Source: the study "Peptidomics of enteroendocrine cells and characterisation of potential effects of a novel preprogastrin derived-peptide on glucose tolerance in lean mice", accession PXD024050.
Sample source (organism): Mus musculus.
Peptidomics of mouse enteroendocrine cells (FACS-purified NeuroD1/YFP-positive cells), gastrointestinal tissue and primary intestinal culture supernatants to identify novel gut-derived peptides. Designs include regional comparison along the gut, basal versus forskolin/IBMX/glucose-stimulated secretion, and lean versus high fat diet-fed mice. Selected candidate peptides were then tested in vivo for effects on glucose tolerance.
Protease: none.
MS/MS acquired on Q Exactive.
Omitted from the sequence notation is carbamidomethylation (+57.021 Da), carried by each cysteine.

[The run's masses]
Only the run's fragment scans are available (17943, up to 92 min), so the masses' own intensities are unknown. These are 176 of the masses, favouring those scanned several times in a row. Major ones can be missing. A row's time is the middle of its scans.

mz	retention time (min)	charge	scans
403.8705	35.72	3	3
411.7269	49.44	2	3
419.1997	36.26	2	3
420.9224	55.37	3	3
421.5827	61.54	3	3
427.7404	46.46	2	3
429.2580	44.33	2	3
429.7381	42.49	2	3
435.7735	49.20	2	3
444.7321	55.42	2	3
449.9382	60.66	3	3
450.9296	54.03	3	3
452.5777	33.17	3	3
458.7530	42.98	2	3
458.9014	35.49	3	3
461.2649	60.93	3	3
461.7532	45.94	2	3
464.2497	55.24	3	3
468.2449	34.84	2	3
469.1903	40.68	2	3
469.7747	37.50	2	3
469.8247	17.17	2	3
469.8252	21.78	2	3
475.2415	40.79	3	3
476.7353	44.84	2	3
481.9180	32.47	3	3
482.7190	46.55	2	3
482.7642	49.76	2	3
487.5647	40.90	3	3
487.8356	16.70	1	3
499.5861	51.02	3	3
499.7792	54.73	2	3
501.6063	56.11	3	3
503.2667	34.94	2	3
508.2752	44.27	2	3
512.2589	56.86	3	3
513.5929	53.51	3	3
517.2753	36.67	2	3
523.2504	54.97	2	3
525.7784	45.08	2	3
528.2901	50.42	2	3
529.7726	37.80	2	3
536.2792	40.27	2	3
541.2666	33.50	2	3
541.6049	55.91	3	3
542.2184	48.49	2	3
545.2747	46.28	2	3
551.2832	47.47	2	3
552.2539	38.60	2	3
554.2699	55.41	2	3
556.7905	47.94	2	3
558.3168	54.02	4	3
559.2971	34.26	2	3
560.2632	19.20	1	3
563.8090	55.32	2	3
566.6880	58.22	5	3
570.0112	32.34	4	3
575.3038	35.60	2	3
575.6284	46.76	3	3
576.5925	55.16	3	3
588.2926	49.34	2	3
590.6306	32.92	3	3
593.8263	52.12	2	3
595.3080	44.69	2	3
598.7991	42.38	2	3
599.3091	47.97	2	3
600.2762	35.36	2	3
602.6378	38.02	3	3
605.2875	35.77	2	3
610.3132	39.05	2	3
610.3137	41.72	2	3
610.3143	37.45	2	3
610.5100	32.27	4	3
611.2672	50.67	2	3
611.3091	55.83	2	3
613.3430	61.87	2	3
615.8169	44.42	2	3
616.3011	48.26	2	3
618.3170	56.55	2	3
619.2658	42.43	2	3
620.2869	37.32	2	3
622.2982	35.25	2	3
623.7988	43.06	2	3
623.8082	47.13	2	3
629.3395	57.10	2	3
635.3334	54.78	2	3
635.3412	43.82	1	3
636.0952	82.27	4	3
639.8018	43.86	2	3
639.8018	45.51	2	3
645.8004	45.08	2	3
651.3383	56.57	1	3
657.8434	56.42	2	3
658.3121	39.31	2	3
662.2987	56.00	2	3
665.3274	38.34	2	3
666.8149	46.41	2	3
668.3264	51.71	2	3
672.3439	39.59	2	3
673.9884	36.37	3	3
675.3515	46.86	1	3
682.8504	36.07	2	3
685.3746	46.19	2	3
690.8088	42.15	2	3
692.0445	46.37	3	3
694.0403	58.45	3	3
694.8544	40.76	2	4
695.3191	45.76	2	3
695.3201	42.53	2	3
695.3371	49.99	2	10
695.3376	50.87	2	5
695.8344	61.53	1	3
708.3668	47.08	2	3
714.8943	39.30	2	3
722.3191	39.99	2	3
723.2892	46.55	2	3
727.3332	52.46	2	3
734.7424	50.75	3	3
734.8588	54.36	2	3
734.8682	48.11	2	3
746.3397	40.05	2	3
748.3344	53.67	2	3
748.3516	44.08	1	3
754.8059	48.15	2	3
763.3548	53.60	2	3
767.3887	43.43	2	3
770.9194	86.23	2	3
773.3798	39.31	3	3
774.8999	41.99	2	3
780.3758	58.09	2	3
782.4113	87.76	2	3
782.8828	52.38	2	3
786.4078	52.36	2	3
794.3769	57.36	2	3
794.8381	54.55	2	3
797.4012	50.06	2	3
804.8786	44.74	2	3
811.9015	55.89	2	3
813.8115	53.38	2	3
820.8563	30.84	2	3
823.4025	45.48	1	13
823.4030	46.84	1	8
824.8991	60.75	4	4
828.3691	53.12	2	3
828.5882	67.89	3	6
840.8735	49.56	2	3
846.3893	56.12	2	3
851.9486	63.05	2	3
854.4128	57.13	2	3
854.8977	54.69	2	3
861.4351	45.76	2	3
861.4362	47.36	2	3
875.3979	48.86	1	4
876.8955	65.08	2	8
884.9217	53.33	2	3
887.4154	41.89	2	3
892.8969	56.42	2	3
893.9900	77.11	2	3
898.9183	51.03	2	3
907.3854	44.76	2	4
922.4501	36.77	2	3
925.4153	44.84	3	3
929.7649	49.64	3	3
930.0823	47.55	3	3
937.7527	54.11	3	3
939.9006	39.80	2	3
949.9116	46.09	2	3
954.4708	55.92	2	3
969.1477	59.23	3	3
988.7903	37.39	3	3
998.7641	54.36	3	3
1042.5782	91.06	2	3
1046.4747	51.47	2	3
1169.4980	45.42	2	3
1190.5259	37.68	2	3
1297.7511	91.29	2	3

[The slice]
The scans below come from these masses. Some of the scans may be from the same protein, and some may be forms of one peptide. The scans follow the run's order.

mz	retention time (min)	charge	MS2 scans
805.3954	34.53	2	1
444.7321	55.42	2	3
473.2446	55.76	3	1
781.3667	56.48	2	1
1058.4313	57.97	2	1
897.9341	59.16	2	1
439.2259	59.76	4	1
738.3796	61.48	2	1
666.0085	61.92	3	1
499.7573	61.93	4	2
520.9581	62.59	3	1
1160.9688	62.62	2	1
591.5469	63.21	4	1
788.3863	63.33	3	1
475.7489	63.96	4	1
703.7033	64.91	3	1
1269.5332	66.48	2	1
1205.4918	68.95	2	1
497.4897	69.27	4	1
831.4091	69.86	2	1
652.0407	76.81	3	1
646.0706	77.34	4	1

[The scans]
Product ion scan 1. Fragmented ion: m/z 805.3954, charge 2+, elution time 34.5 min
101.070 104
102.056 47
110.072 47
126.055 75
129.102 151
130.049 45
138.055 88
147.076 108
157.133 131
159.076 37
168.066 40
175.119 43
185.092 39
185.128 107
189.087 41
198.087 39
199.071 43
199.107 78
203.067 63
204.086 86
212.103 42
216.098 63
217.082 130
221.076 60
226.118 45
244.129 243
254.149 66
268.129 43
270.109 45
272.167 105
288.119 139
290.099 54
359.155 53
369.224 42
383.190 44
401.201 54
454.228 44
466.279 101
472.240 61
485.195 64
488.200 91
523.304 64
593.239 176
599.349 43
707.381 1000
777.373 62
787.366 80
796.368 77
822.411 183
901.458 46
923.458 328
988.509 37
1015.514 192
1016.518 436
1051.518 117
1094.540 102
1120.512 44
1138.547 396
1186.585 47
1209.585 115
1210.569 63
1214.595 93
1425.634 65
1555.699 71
Matched peaks: {"imm Q": 101.07, "imm E": 102.06, "a2": 157.13, "internal-AS": 159.08, "y1": 175.12, "internal-PS": 185.09, "b2": 185.13, "internal-SE-28": 189.09, "internal-SQ-18": 198.09, "internal-SE-18": 199.07, "internal-SQ": 216.10, "internal-SE": 217.08, "b3-18": 254.15, "internal-SEA-18": 270.11, "y2": 272.17, "internal-SEA": 288.12, "y3": 369.22, "b4-18": 383.19, "b4": 401.20, "b5-18": 454.23, "y4": 466.28, "b5": 472.24, "y5": 523.30, "y7": 707.38, "y8": 822.41, "y9": 923.46, "y10": 1051.52, "y11": 1138.55, "y12": 1209.59}
Putative peptide: ALSEASQTDPSGPPPR
Confidence in the match: almost certain

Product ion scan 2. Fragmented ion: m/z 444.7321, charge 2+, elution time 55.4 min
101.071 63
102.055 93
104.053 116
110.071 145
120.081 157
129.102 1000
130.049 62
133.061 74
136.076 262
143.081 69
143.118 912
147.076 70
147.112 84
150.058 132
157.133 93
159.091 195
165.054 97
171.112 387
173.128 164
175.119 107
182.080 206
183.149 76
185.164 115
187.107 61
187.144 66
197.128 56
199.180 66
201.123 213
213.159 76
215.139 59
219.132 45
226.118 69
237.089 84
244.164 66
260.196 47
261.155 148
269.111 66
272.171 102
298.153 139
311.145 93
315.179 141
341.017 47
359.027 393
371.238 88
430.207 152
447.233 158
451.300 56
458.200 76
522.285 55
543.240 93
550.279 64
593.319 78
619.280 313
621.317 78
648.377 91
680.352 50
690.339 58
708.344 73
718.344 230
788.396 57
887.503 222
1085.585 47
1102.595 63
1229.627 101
Matched peaks: {"y1": 133.06, "a2": 143.12, "imm W": 159.09, "b2": 171.11, "y2": 261.16, "y3-17": 430.21, "y3": 447.23, "internal-VGDW": 458.20, "y5": 619.28, "y6": 718.34}
Putative peptide: GIVGDWKN
Confidence in the match: highly likely

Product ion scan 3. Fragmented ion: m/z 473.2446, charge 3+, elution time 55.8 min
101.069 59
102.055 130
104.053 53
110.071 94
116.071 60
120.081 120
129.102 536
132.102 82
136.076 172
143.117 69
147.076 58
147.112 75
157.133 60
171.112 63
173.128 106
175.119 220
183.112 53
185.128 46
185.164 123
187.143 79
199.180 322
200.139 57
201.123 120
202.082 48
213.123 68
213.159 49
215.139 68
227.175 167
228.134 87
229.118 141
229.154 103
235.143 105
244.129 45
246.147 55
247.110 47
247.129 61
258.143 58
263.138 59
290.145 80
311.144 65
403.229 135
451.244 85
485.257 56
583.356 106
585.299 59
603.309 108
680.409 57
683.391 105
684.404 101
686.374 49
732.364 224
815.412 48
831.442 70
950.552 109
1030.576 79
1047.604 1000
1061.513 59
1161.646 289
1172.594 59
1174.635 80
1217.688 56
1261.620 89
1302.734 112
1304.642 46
Matched peaks: {"imm E": 102.06, "y1": 175.12, "a2": 201.12, "b2": 229.12, "y2": 290.15, "y3": 403.23, "y5-18": 585.30, "y5": 603.31, "b6": 686.37, "b7": 815.41, "y9": 1061.51, "y11": 1304.64}
Putative peptide: LDKTLDEEALDR
Confidence in the match: almost certain
Further peaks fit a co-eluting peptide: SGLNPGGRPITPPR [z=3] - b3 258.14, y5 583.36, y6 680.41, y9 950.55, y10 1047.60, y11 1161.65

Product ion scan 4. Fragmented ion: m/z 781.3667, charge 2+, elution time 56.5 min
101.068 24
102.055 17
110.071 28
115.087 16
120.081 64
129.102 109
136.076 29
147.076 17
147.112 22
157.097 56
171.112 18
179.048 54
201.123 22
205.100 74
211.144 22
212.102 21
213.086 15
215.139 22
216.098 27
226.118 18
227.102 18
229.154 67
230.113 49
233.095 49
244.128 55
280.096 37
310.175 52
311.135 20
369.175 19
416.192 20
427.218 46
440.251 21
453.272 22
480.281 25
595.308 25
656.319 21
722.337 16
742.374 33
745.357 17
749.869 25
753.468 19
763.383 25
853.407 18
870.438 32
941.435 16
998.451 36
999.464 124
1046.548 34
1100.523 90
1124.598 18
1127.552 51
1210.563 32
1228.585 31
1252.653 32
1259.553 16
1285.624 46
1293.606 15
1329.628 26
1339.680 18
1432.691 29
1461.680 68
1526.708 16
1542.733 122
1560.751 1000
Matched peaks: {"imm E": 102.06, "imm F": 120.08, "y1-18": 129.10, "imm Y": 136.08, "y1": 147.11, "a2": 205.10, "b2": 233.10, "y2": 310.18, "y4": 480.28, "y5": 595.31, "y11-18^2": 656.32, "y6": 742.37, "y7-17": 853.41, "y7": 870.44, "y9": 1100.52, "y10-18": 1210.56, "y10": 1228.59, "y11": 1329.63}
Putative peptide: TMTQTEQFDAVYK
Confidence in the match: almost certain

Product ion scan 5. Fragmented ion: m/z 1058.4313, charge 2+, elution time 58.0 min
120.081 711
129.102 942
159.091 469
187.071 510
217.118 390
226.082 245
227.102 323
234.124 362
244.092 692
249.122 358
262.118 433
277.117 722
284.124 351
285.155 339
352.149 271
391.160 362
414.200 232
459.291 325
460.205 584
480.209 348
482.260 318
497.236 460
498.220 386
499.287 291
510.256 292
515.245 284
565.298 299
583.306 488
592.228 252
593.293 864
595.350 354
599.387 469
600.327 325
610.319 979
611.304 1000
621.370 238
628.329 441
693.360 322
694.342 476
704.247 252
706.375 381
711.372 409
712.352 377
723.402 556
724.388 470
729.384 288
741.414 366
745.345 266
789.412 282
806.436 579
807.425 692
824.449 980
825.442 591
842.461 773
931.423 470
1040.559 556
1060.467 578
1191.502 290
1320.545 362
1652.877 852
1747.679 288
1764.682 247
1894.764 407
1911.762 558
Matched peaks: {"imm F": 120.08, "imm W": 159.09, "y2-18": 187.07, "y3": 352.15, "b7": 745.35, "b8": 931.42, "b9": 1060.47, "b10": 1191.50, "b11": 1320.55, "b15-17": 1747.68, "b15": 1764.68, "b16-17": 1894.76, "b16": 1911.76}
Putative peptide: TKDQNGTWEMESNENFEG
Confidence in the match: highly likely

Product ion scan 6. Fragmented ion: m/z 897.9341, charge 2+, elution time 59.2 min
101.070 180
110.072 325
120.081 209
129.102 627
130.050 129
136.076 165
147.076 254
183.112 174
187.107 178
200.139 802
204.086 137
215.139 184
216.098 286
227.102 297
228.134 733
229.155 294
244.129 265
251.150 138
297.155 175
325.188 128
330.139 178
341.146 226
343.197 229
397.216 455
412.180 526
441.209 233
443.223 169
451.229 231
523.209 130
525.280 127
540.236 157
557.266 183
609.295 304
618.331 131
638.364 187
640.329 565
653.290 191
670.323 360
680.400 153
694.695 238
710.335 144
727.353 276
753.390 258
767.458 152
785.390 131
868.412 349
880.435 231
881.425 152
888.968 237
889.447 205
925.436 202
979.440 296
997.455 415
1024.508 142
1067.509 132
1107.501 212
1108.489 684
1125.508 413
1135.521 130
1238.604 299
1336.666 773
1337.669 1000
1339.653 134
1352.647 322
Matched peaks: {"imm Q": 101.07, "imm H": 110.07, "y1-17": 130.05, "y1": 147.08, "a2": 200.14, "b2": 228.13, "b3-18": 297.16, "internal-SQN": 330.14, "y3": 397.22, "b4": 443.22, "y4": 525.28, "b5-17": 540.24, "b5": 557.27, "y5": 638.36, "y6": 753.39, "y7": 868.41, "y8-18": 979.44, "y8": 997.46, "y9-18": 1107.50, "y9-17": 1108.49, "y9": 1125.51, "y10": 1238.60, "y11": 1352.65}
Putative peptide: NLSQNIQEDDLQHLQ
Confidence in the match: almost certain

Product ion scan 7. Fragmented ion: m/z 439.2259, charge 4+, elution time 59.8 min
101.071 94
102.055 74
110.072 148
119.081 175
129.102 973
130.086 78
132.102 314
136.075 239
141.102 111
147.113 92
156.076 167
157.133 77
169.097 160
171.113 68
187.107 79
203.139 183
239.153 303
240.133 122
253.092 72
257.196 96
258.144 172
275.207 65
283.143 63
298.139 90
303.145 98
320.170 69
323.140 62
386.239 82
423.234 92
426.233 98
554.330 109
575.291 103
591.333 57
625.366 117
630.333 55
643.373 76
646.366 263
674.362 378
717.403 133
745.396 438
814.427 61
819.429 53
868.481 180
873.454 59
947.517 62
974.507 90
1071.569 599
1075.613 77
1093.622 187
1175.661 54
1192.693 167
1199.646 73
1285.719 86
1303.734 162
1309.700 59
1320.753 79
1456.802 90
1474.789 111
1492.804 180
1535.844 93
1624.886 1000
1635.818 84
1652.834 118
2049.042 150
Matched peaks: {"imm Q": 101.07, "y1-18": 129.10, "y1-17": 130.09, "y1": 147.11, "y2-18": 257.20, "y2": 275.21, "y8": 1093.62, "y9-17": 1175.66, "y9": 1192.69, "y10-17": 1303.73, "y10": 1320.75, "y12-18": 1474.79, "y12": 1492.80, "y13-17": 1635.82, "y13": 1652.83}
Putative peptide: TCGDQVCRQVFKKK
Confidence in the match: highly likely
Further peaks fit a co-eluting peptide: KPAEKKPTTEEKKPAA [z=4] - y3 258.14, y4 386.24, b4 426.23, b5 554.33, y6 643.37, y9 974.51, y10 1071.57, y13 1456.80, y15 1624.89

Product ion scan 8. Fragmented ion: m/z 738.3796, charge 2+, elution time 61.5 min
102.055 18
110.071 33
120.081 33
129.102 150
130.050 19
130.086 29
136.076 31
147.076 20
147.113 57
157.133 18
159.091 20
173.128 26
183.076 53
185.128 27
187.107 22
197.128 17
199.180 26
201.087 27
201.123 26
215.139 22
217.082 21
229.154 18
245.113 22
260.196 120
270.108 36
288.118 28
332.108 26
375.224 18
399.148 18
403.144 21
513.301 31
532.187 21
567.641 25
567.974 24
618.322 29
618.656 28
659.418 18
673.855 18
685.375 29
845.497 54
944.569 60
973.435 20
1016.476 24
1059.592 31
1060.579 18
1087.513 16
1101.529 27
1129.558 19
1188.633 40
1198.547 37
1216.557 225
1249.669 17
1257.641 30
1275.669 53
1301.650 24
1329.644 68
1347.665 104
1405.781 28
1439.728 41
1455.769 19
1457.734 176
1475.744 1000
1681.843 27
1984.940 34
Matched peaks: {"a1": 102.06, "y1-18": 129.10, "b1": 130.05, "y1-17": 130.09, "y1": 147.11, "imm W": 159.09, "b2-18": 183.08, "b2": 201.09, "y2": 260.20, "b3-18": 270.11, "b3": 288.12, "internal-SED": 332.11, "y3": 375.22, "b4-18": 399.15, "internal-ASED": 403.14, "b5": 532.19, "y5": 659.42, "y11^2": 673.86, "y6": 845.50, "y7": 944.57, "b8": 973.44, "y8": 1059.59, "b9": 1101.53, "y9": 1188.63, "b10-18": 1198.55, "b10": 1216.56, "y10": 1275.67, "a11": 1301.65, "b11": 1329.64, "p": 1475.74}
Putative peptide: (+42.01)-SASEDVWRKDLK
Confidence in the match: almost certain

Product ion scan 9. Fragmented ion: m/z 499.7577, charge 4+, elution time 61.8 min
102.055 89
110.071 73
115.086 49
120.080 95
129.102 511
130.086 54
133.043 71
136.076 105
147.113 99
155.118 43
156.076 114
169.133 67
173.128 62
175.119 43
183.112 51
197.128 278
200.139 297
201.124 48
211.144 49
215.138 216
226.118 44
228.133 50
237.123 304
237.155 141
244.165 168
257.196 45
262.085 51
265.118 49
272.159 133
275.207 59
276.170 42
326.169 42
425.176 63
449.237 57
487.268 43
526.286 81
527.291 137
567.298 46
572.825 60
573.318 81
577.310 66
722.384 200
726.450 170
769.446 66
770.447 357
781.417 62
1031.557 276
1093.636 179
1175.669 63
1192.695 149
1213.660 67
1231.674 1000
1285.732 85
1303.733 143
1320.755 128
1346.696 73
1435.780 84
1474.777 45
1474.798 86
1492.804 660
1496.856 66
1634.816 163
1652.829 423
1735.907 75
Against scan 7, the neutral mass is about 242.13 Da heavier. Shared peaks include scan 7's y1, y2, y8, y9, y10, y12 and y13.
Matched peaks: {"a1": 102.06, "imm F": 120.08, "y1-18": 129.10, "y1-17": 130.09, "imm C(cam)": 133.04, "y1": 147.11, "a2": 215.14, "y2-18": 257.20, "y2": 275.21, "b3-18": 326.17, "y8": 1093.64, "y9-17": 1175.67, "y9": 1192.70, "y10-17": 1303.73, "y10": 1320.76, "y11": 1435.78, "y12-18": 1474.80, "y12": 1492.80, "y13-18": 1634.82, "y13": 1652.83}
Putative peptide: ELTCGDQVCRQVFKKK
Confidence in the match: almost certain

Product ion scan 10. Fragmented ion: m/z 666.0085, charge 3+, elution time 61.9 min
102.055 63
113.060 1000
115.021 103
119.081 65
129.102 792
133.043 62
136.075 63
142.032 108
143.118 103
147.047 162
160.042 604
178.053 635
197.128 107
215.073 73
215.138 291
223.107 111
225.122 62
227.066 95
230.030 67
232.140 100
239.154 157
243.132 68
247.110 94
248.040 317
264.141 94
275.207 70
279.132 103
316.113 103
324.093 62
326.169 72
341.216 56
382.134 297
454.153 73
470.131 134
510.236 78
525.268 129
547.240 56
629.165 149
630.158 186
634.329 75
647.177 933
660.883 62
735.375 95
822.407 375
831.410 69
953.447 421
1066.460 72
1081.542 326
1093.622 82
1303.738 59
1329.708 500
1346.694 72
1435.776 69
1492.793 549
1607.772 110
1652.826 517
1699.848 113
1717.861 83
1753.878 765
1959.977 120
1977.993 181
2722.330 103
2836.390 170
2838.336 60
Same neutral mass as scan 9, at another charge and at about the same time. Recurring here: that scan's y2, y8, y11, y12 and y13.
Matched peaks: {"a1": 102.06, "y1-18": 129.10, "imm C(cam)": 133.04, "a2": 215.14, "b2-18": 225.12, "b2": 243.13, "y2": 275.21, "b3-18": 326.17, "y10^2": 660.88, "y8": 1093.62, "y11": 1435.78, "y12": 1492.79, "y13": 1652.83, "y14": 1753.88}
Putative peptide: ELTCGDQVCRQVFKKK
Confidence in the match: highly likely

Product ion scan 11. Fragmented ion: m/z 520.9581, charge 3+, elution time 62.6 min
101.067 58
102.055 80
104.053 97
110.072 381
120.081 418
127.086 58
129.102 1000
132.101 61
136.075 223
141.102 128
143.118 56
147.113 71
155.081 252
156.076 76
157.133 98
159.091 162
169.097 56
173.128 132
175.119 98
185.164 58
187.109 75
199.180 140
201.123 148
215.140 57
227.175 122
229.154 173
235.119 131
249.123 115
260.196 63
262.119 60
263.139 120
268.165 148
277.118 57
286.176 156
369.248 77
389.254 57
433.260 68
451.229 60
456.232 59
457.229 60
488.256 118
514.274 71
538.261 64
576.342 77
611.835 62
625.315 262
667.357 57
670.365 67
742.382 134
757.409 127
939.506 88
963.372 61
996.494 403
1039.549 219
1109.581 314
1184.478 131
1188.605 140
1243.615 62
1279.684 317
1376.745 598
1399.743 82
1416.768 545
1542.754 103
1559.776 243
Matched peaks: {"imm H": 110.07, "a2": 157.13, "y1": 175.12, "internal-PGL": 268.17, "y4": 488.26, "y11^2": 611.84, "y5": 625.32, "y9": 996.49, "y10": 1109.58, "y12": 1279.68, "y13": 1376.75}
Putative peptide: LAPGLLGSNIHQQGR
Confidence in the match: almost certain

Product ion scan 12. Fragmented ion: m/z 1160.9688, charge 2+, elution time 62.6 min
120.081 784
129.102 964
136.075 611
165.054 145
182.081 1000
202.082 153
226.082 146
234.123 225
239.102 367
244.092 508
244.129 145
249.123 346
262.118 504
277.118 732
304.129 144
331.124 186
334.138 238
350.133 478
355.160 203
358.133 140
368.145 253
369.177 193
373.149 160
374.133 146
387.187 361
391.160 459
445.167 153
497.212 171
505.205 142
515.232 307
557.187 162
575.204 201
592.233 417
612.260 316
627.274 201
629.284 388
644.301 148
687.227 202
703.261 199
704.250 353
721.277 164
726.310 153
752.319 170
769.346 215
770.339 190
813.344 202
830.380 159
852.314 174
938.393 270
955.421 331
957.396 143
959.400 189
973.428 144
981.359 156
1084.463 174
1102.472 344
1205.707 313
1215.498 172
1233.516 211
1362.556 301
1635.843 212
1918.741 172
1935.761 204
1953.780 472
Matched peaks: {"imm F": 120.08, "imm Y": 136.08, "y1": 182.08, "internal-SN": 202.08, "internal-NF-28": 234.12, "y2": 239.10, "internal-DQ": 244.09, "internal-KD": 244.13, "internal-FE-28": 249.12, "internal-NF": 262.12, "internal-FE": 277.12, "internal-ESN": 331.12, "internal-FEG": 334.14, "y3-18": 350.13, "internal-DQN": 358.13, "y3": 368.15, "b3-18": 369.18, "internal-ENF-18": 373.15, "b3": 387.19, "internal-ENF": 391.16, "internal-SNEN": 445.17, "internal-NENF": 505.21, "b5-17": 612.26, "b5": 629.28, "b7-18": 769.35, "b7-17": 770.34, "b8-18": 955.42, "b8": 973.43, "b9-18": 1084.46, "b9": 1102.47, "b10-18": 1215.50, "b10": 1233.52, "b11": 1362.56, "b16-18": 1935.76, "b16": 1953.78}
Putative peptide: (+42.01)-TKDQNGTWEMESNENFEGY
Confidence in the match: almost certain

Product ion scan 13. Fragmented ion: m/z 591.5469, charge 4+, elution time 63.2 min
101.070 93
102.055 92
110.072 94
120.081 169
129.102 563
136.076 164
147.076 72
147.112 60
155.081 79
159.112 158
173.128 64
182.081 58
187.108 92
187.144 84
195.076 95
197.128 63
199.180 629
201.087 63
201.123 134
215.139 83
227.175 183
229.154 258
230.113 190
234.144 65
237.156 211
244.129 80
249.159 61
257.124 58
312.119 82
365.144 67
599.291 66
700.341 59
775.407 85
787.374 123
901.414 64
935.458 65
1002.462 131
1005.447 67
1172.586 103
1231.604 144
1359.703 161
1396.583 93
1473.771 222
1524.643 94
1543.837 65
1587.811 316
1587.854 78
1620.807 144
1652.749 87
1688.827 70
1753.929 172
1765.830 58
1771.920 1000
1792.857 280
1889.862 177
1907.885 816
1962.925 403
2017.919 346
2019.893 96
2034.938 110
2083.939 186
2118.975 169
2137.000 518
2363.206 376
Matched peaks: {"imm Q": 101.07, "imm F": 120.08, "imm Y": 136.08, "y1": 182.08, "a2": 199.18, "b2": 227.18, "y4": 599.29, "y5": 700.34, "y6": 787.37, "y7": 901.41, "y8": 1002.46, "y10": 1231.60, "y11": 1359.70, "y13": 1620.81, "y15": 1792.86, "y16-18": 1889.86, "y16": 1907.89, "y17-18": 2017.92, "y18-18": 2118.98, "y18": 2137.00}
Putative peptide: IITQDGDNFKTKTNSTFRNY
Confidence in the match: almost certain

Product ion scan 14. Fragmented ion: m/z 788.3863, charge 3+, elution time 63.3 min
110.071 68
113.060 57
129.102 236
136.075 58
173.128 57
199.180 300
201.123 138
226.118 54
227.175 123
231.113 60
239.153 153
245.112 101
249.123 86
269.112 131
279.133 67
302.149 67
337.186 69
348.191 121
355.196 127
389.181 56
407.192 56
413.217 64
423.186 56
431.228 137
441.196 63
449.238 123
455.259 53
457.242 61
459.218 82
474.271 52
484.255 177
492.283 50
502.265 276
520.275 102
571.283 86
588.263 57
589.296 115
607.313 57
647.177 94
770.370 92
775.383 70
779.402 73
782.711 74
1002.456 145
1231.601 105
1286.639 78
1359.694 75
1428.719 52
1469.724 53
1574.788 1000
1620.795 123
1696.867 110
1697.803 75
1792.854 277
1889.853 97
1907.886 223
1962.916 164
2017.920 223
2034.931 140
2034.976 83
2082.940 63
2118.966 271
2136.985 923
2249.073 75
Same neutral mass as scan 13, at another charge and at about the same time. Recurring here: scan 13's b2, y8, y10, y11, y13, y15, y16 and y18.
Matched peaks: {"imm Y": 136.08, "a2": 199.18, "b2": 227.18, "p-17^3": 782.71, "y8": 1002.46, "y10": 1231.60, "y11": 1359.69, "y13": 1620.80, "y15": 1792.85, "y16-18": 1889.85, "y16": 1907.89, "y17-18": 2017.92, "y18-18": 2118.97, "y18": 2136.99}
Putative peptide: IITQDGDNFKTKTNSTFRNY
Confidence in the match: highly likely

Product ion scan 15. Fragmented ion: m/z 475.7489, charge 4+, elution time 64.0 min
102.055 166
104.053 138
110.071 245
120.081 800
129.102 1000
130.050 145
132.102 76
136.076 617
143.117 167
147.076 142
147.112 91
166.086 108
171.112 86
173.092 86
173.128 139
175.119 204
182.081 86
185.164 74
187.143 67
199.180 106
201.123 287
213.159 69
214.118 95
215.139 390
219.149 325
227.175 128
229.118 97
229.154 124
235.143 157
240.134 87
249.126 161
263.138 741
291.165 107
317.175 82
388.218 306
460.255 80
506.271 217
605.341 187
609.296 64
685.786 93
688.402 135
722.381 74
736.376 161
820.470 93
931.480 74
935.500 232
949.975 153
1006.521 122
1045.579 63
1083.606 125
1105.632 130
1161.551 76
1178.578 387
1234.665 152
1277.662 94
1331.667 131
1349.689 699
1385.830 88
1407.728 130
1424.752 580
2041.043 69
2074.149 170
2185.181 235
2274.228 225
Matched peaks: {"a1": 102.06, "imm H": 110.07, "y1-18": 129.10, "b1": 130.05, "imm Y": 136.08, "y1": 147.11, "b2-18": 240.13, "y3": 291.17, "y4": 388.22, "b10": 1234.67, "b11-18": 1331.67, "b11": 1349.69}
Putative peptide: (+42.01)-SKRHRLDLGEDYPSGK
Confidence in the match: almost certain

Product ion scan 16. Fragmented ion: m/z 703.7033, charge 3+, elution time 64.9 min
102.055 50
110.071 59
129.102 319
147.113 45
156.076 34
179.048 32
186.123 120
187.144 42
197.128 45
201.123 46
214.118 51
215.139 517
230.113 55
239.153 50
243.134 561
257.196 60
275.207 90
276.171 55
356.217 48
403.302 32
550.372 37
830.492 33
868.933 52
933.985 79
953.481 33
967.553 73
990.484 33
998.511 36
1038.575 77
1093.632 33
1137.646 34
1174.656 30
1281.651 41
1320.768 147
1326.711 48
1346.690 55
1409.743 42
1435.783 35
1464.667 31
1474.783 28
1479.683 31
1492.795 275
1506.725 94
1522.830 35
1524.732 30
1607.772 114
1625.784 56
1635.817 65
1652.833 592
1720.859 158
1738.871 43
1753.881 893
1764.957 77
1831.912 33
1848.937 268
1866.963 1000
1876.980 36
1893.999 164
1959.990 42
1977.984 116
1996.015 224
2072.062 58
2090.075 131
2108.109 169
Relative to scan 10, the neutral mass is about 113.08 Da heavier. The peaks in common include that scan's y2, y8, y11, y12, y13 and y14. Shifted by that mass: that scan's b2 to 356.22 (b3 here).
Matched peaks: {"imm E": 102.06, "y1-18": 129.10, "y1": 147.11, "a2": 215.14, "b2": 243.13, "y2-18": 257.20, "y2": 275.21, "internal-FK": 276.17, "b3": 356.22, "y3": 403.30, "y4": 550.37, "y14-17^2": 868.93, "y15^2": 933.99, "y16^2": 998.51, "y8": 1093.63, "y11": 1435.78, "y12-18": 1474.78, "y12": 1492.80, "y13-17": 1635.82, "y13": 1652.83, "y14": 1753.88, "y15": 1866.96, "y16-18": 1977.98, "y16": 1996.02}
Putative peptide: LELTCGDQVCRQVFKKK
Confidence in the match: almost certain

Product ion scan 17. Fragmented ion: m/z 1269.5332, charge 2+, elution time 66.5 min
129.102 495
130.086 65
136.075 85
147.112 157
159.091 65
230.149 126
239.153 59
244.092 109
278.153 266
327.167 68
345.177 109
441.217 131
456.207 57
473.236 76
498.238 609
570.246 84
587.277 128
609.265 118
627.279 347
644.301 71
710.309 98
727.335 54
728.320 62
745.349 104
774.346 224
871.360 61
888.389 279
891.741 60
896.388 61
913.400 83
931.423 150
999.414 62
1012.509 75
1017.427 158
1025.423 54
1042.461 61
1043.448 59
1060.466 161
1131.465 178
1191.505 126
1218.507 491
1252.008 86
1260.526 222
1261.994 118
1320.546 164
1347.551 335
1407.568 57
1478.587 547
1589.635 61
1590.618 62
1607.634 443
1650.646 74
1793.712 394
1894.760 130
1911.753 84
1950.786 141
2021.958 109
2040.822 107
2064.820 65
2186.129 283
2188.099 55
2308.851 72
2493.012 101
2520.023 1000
Relative to scan 5, the neutral mass is about 422.20 Da heavier. Shared peaks include that scan's b7, b8, b9, b10 and b11. Moved by the same mass: that scan's y3 to 774.35 (y6 here).
Matched peaks: {"y1-18": 129.10, "y1-17": 130.09, "imm Y": 136.08, "y1": 147.11, "imm W": 159.09, "b2": 230.15, "internal-DQ": 244.09, "y2": 278.15, "b3-18": 327.17, "b3": 345.18, "y3": 441.22, "b4-17": 456.21, "b4": 473.24, "y4": 498.24, "b5-17": 570.25, "b5": 587.28, "y5-18": 609.27, "y5": 627.28, "b6": 644.30, "b7-18": 727.34, "b7-17": 728.32, "b7": 745.35, "y6": 774.35, "y7-17": 871.36, "y7": 888.39, "b8": 931.42, "y8-18": 999.41, "y8": 1017.43, "b9-18": 1042.46, "b9-17": 1043.45, "b9": 1060.47, "y9": 1131.47, "b10": 1191.51, "y10": 1218.51, "p-18^2": 1260.53, "b11": 1320.55, "y11": 1347.55, "b12": 1407.57, "y12": 1478.59, "y13-18": 1589.64, "y13-17": 1590.62, "y13": 1607.63, "b14": 1650.65, "y14": 1793.71, "y15": 1894.76, "b17": 2040.82}
Putative peptide: TKDQNGTWEMESNENFEGYMK
Confidence in the match: almost certain

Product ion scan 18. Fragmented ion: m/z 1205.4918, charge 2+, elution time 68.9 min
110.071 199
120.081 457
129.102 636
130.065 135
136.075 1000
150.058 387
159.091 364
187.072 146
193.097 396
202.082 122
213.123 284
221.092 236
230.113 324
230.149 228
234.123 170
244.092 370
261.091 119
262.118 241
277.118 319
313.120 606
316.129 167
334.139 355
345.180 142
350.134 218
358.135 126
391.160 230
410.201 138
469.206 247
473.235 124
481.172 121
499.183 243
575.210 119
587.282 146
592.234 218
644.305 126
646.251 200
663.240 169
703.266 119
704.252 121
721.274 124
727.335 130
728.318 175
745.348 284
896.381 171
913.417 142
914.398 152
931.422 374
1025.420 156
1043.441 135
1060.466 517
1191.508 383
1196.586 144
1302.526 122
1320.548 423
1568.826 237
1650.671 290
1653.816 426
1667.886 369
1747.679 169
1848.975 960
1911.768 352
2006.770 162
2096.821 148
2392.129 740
Compared with scan 17, this peptide measures about 128.08 Da lighter. The peaks in common include that scan's b5, b6, b7, b8, b9, b10, b11 and b14. Moved by the same mass: that scan's y6 to 646.25 (y5 here).
Matched peaks: {"imm F": 120.08, "imm Y": 136.08, "y1": 150.06, "imm W": 159.09, "internal-EG": 187.07, "internal-GY-28": 193.10, "internal-SN": 202.08, "b2-17": 213.12, "internal-GY": 221.09, "b2": 230.15, "internal-NF-28": 234.12, "internal-DQ": 244.09, "internal-EM": 261.09, "internal-NF": 262.12, "internal-FE": 277.12, "y2": 313.12, "internal-WE": 316.13, "internal-FEG": 334.14, "b3": 345.18, "internal-EGY": 350.13, "internal-DQN": 358.14, "internal-ENF": 391.16, "b4": 473.24, "y4-18": 481.17, "y4": 499.18, "b5": 587.28, "b6": 644.31, "y5": 646.25, "b7-18": 727.34, "b7-17": 728.32, "b7": 745.35, "b8-18": 913.42, "b8-17": 914.40, "b8": 931.42, "b9-17": 1043.44, "b9": 1060.47, "b10": 1191.51, "b11-18": 1302.53, "b11": 1320.55, "b14": 1650.67, "b15-17": 1747.68, "b16": 1911.77}
Putative peptide: TKDQNGTWEMESNENFEGYM
Confidence in the match: highly likely

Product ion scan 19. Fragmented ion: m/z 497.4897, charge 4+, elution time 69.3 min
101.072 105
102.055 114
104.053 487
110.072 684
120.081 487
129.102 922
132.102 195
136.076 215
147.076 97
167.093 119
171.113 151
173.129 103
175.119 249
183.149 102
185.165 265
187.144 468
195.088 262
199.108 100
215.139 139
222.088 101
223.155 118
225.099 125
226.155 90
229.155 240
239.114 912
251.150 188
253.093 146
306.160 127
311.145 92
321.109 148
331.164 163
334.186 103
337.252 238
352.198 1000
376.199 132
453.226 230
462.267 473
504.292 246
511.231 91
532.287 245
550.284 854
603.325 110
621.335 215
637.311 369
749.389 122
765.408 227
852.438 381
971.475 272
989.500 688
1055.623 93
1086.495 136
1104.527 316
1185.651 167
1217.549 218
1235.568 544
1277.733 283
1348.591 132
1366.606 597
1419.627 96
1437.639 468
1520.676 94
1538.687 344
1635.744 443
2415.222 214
Matched peaks: {"imm M": 104.05, "imm H": 110.07, "imm F": 120.08, "internal-PT-28": 171.11, "y1": 175.12, "internal-PT": 199.11, "internal-HL-28": 223.16, "internal-HS": 225.10, "b2": 239.11, "internal-HL": 251.15, "internal-DH": 253.09, "y2": 306.16, "b3-18": 334.19, "b3": 352.20, "y3": 453.23, "b5-18": 532.29, "y4": 550.28, "b6-18": 603.33, "b6": 621.34, "y5": 637.31, "y6": 765.41, "y7": 852.44, "y8": 989.50, "y9": 1104.53, "y10-18": 1217.55, "y10": 1235.57, "y11-18": 1348.59, "y11": 1366.61, "y13-18": 1520.68, "y13": 1538.69, "y14": 1635.74}
Putative peptide: THLPTAMMDHSKSPFMR
Confidence in the match: almost certain

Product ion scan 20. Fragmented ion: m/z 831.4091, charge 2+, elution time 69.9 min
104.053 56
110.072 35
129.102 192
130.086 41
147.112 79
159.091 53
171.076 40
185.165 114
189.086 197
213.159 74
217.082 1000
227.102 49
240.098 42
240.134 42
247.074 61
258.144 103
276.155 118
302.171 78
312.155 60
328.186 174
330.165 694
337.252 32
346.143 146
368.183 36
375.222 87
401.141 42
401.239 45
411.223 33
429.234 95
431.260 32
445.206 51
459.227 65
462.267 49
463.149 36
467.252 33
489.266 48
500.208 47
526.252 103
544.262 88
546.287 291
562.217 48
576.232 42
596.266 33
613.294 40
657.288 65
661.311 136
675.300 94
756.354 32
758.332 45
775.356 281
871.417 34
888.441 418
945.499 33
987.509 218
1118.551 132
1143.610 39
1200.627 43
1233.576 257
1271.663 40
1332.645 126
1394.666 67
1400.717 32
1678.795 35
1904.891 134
Matched peaks: {"imm M": 104.05, "y1-18": 129.10, "y1-17": 130.09, "y1": 147.11, "internal-IV-28": 185.17, "a2": 189.09, "internal-IV": 213.16, "b2": 217.08, "internal-DM": 247.07, "y2-18": 258.14, "y2": 276.16, "a3": 302.17, "b3-18": 312.16, "internal-IVD": 328.19, "b3": 330.17, "internal-VDM": 346.14, "y3": 375.22, "internal-NDGN": 401.14, "a4": 401.24, "b4-18": 411.22, "b4": 429.23, "internal-IVDM": 459.23, "y4": 489.27, "b5-18": 526.25, "b5": 544.26, "y5": 546.29, "b6-18": 657.29, "y6": 661.31, "b6": 675.30, "b7-18": 756.35, "y7-17": 758.33, "y7": 775.36, "y8-17": 871.42, "y8": 888.44, "y9": 987.51, "y10": 1118.55, "y11": 1233.58, "y12": 1332.65}
Putative peptide: SEIVDMVLNDGNVEK
Confidence in the match: almost certain

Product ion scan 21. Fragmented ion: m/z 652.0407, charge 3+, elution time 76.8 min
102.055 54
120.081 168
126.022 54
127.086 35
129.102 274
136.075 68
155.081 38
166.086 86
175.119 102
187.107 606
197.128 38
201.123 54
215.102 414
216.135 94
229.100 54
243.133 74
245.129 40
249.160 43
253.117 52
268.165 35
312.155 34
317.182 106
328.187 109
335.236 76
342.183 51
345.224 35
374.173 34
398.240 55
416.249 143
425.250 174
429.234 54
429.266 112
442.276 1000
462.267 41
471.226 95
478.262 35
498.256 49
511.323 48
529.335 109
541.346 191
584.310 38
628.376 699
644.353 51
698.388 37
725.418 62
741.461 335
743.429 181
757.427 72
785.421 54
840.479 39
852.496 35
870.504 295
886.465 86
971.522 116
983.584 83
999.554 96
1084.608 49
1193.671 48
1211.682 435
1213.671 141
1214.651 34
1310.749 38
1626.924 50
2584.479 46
Matched peaks: {"imm E": 102.06, "internal-PG-28": 127.09, "internal-PG": 155.08, "y1": 175.12, "a2": 187.11, "internal-VP": 197.13, "internal-LS": 201.12, "b2": 215.10, "internal-SK": 216.14, "internal-PM": 229.10, "internal-LE": 243.13, "internal-PGI": 268.17, "internal-TSK": 317.18, "b3": 328.19, "internal-PML": 342.18, "y3": 345.22, "internal-MLE": 374.17, "internal-TSKV": 416.25, "y4-17": 425.25, "b4": 429.23, "y4": 442.28, "internal-PMLE": 471.23, "b5-18": 498.26, "y5": 541.35, "internal-PMLEL": 584.31, "y6": 628.38, "b7-18": 725.42, "y7": 741.46, "b7": 743.43, "b8": 840.48, "y8-18": 852.50, "y8": 870.50, "b9": 971.52, "y9": 983.58, "b10": 1084.61, "y11-18": 1193.67, "y11": 1211.68, "y12": 1310.75, "y15": 1626.92}
Putative peptide: DVITSKVPMLELSVPGIR
Confidence in the match: almost certain

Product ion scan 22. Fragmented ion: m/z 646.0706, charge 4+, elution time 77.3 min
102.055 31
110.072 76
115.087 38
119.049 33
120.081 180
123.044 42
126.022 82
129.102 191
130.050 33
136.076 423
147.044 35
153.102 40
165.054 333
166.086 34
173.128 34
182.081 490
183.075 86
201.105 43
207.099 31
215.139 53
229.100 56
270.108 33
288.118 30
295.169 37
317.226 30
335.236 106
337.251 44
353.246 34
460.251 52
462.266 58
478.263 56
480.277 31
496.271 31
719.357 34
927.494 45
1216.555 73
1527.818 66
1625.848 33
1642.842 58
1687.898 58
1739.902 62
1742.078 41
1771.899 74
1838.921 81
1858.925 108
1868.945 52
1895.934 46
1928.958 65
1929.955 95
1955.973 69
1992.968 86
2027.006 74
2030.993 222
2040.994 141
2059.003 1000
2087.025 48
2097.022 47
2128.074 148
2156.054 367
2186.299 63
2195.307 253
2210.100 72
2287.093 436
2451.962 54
Against scan 8, this peptide measures about 1105.51 Da heavier. Shared peaks include scan 8's b1, b3 and b10.
Matched peaks: {"a1": 102.06, "imm H": 110.07, "b1": 130.05, "imm Y": 136.08, "y1": 182.08, "b2-18": 183.08, "internal-PM-28": 201.11, "internal-PM": 229.10, "b3-18": 270.11, "b3": 288.12, "b18^3": 719.36, "b10": 1216.56, "b15": 1838.92, "b16": 1895.93, "b17-18": 2040.99, "b17": 2059.00, "b18": 2156.05, "b19": 2287.09}
Putative peptide: (+42.01)-SASEDVWRKDLKMIHGYPMIY
Confidence in the match: highly likely

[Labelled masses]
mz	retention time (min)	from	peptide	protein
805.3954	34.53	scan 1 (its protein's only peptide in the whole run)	ALSEASQTDPSGPPPR	Retreg3 (rests on one peptide)
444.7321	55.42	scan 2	GIVGDWKN	Sult1b1
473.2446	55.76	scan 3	LDKTLDEEALDR	Sult1b1
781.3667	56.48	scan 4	TMTQTEQFDAVYK	Sult1b1
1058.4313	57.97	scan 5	TKDQNGTWEMESNENFEG	Rbp2
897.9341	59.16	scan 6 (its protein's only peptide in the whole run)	NLSQNIQEDDLQHLQ	Atl2 (rests on one peptide)
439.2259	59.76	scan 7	TCGDQVCRQVFKKK	Rbp2
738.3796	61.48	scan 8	(+42.01)-SASEDVWRKDLK	Sult1b1
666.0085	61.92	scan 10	ELTCGDQVCRQVFKKK	Rbp2
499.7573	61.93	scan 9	ELTCGDQVCRQVFKKK	Rbp2
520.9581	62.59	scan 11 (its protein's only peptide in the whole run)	LAPGLLGSNIHQQGR	Bad (rests on one peptide)
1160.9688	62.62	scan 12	(+42.01)-TKDQNGTWEMESNENFEGY	Rbp2
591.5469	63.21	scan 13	IITQDGDNFKTKTNSTFRNY	Rbp2
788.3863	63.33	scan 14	IITQDGDNFKTKTNSTFRNY	Rbp2
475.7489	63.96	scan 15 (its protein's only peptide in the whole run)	(+42.01)-SKRHRLDLGEDYPSGK	Dhx15 (rests on one peptide)
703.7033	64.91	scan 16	LELTCGDQVCRQVFKKK	Rbp2
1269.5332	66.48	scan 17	TKDQNGTWEMESNENFEGYMK	Rbp2
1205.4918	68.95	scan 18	TKDQNGTWEMESNENFEGYM	Rbp2
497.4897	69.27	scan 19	THLPTAMMDHSKSPFMR	Sult1b1
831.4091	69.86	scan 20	SEIVDMVLNDGNVEK	Sult1b1
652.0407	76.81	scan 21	DVITSKVPMLELSVPGIR	Sult1b1
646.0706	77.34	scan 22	(+42.01)-SASEDVWRKDLKMIHGYPMIY	Sult1b1

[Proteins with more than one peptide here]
- Scans 2, 3, 4, 8, 19, 20, 21 and 22: 8 peptides of Sulfotransferase 1B1 (Sult1b1, Q9QWG7). These scans cover residues 2-22, 55-69, 73-90, 212-223, 242-258, 260-267 and 270-282 of its 299 residues.
- Scans 5, 7, 9, 10, 12, 13, 14, 16, 17 and 18: 8 peptides of Retinol-binding protein 2 (Rbp2, Q08652). These scans cover residues 2-22, 42-61 and 118-134 of its 134 residues.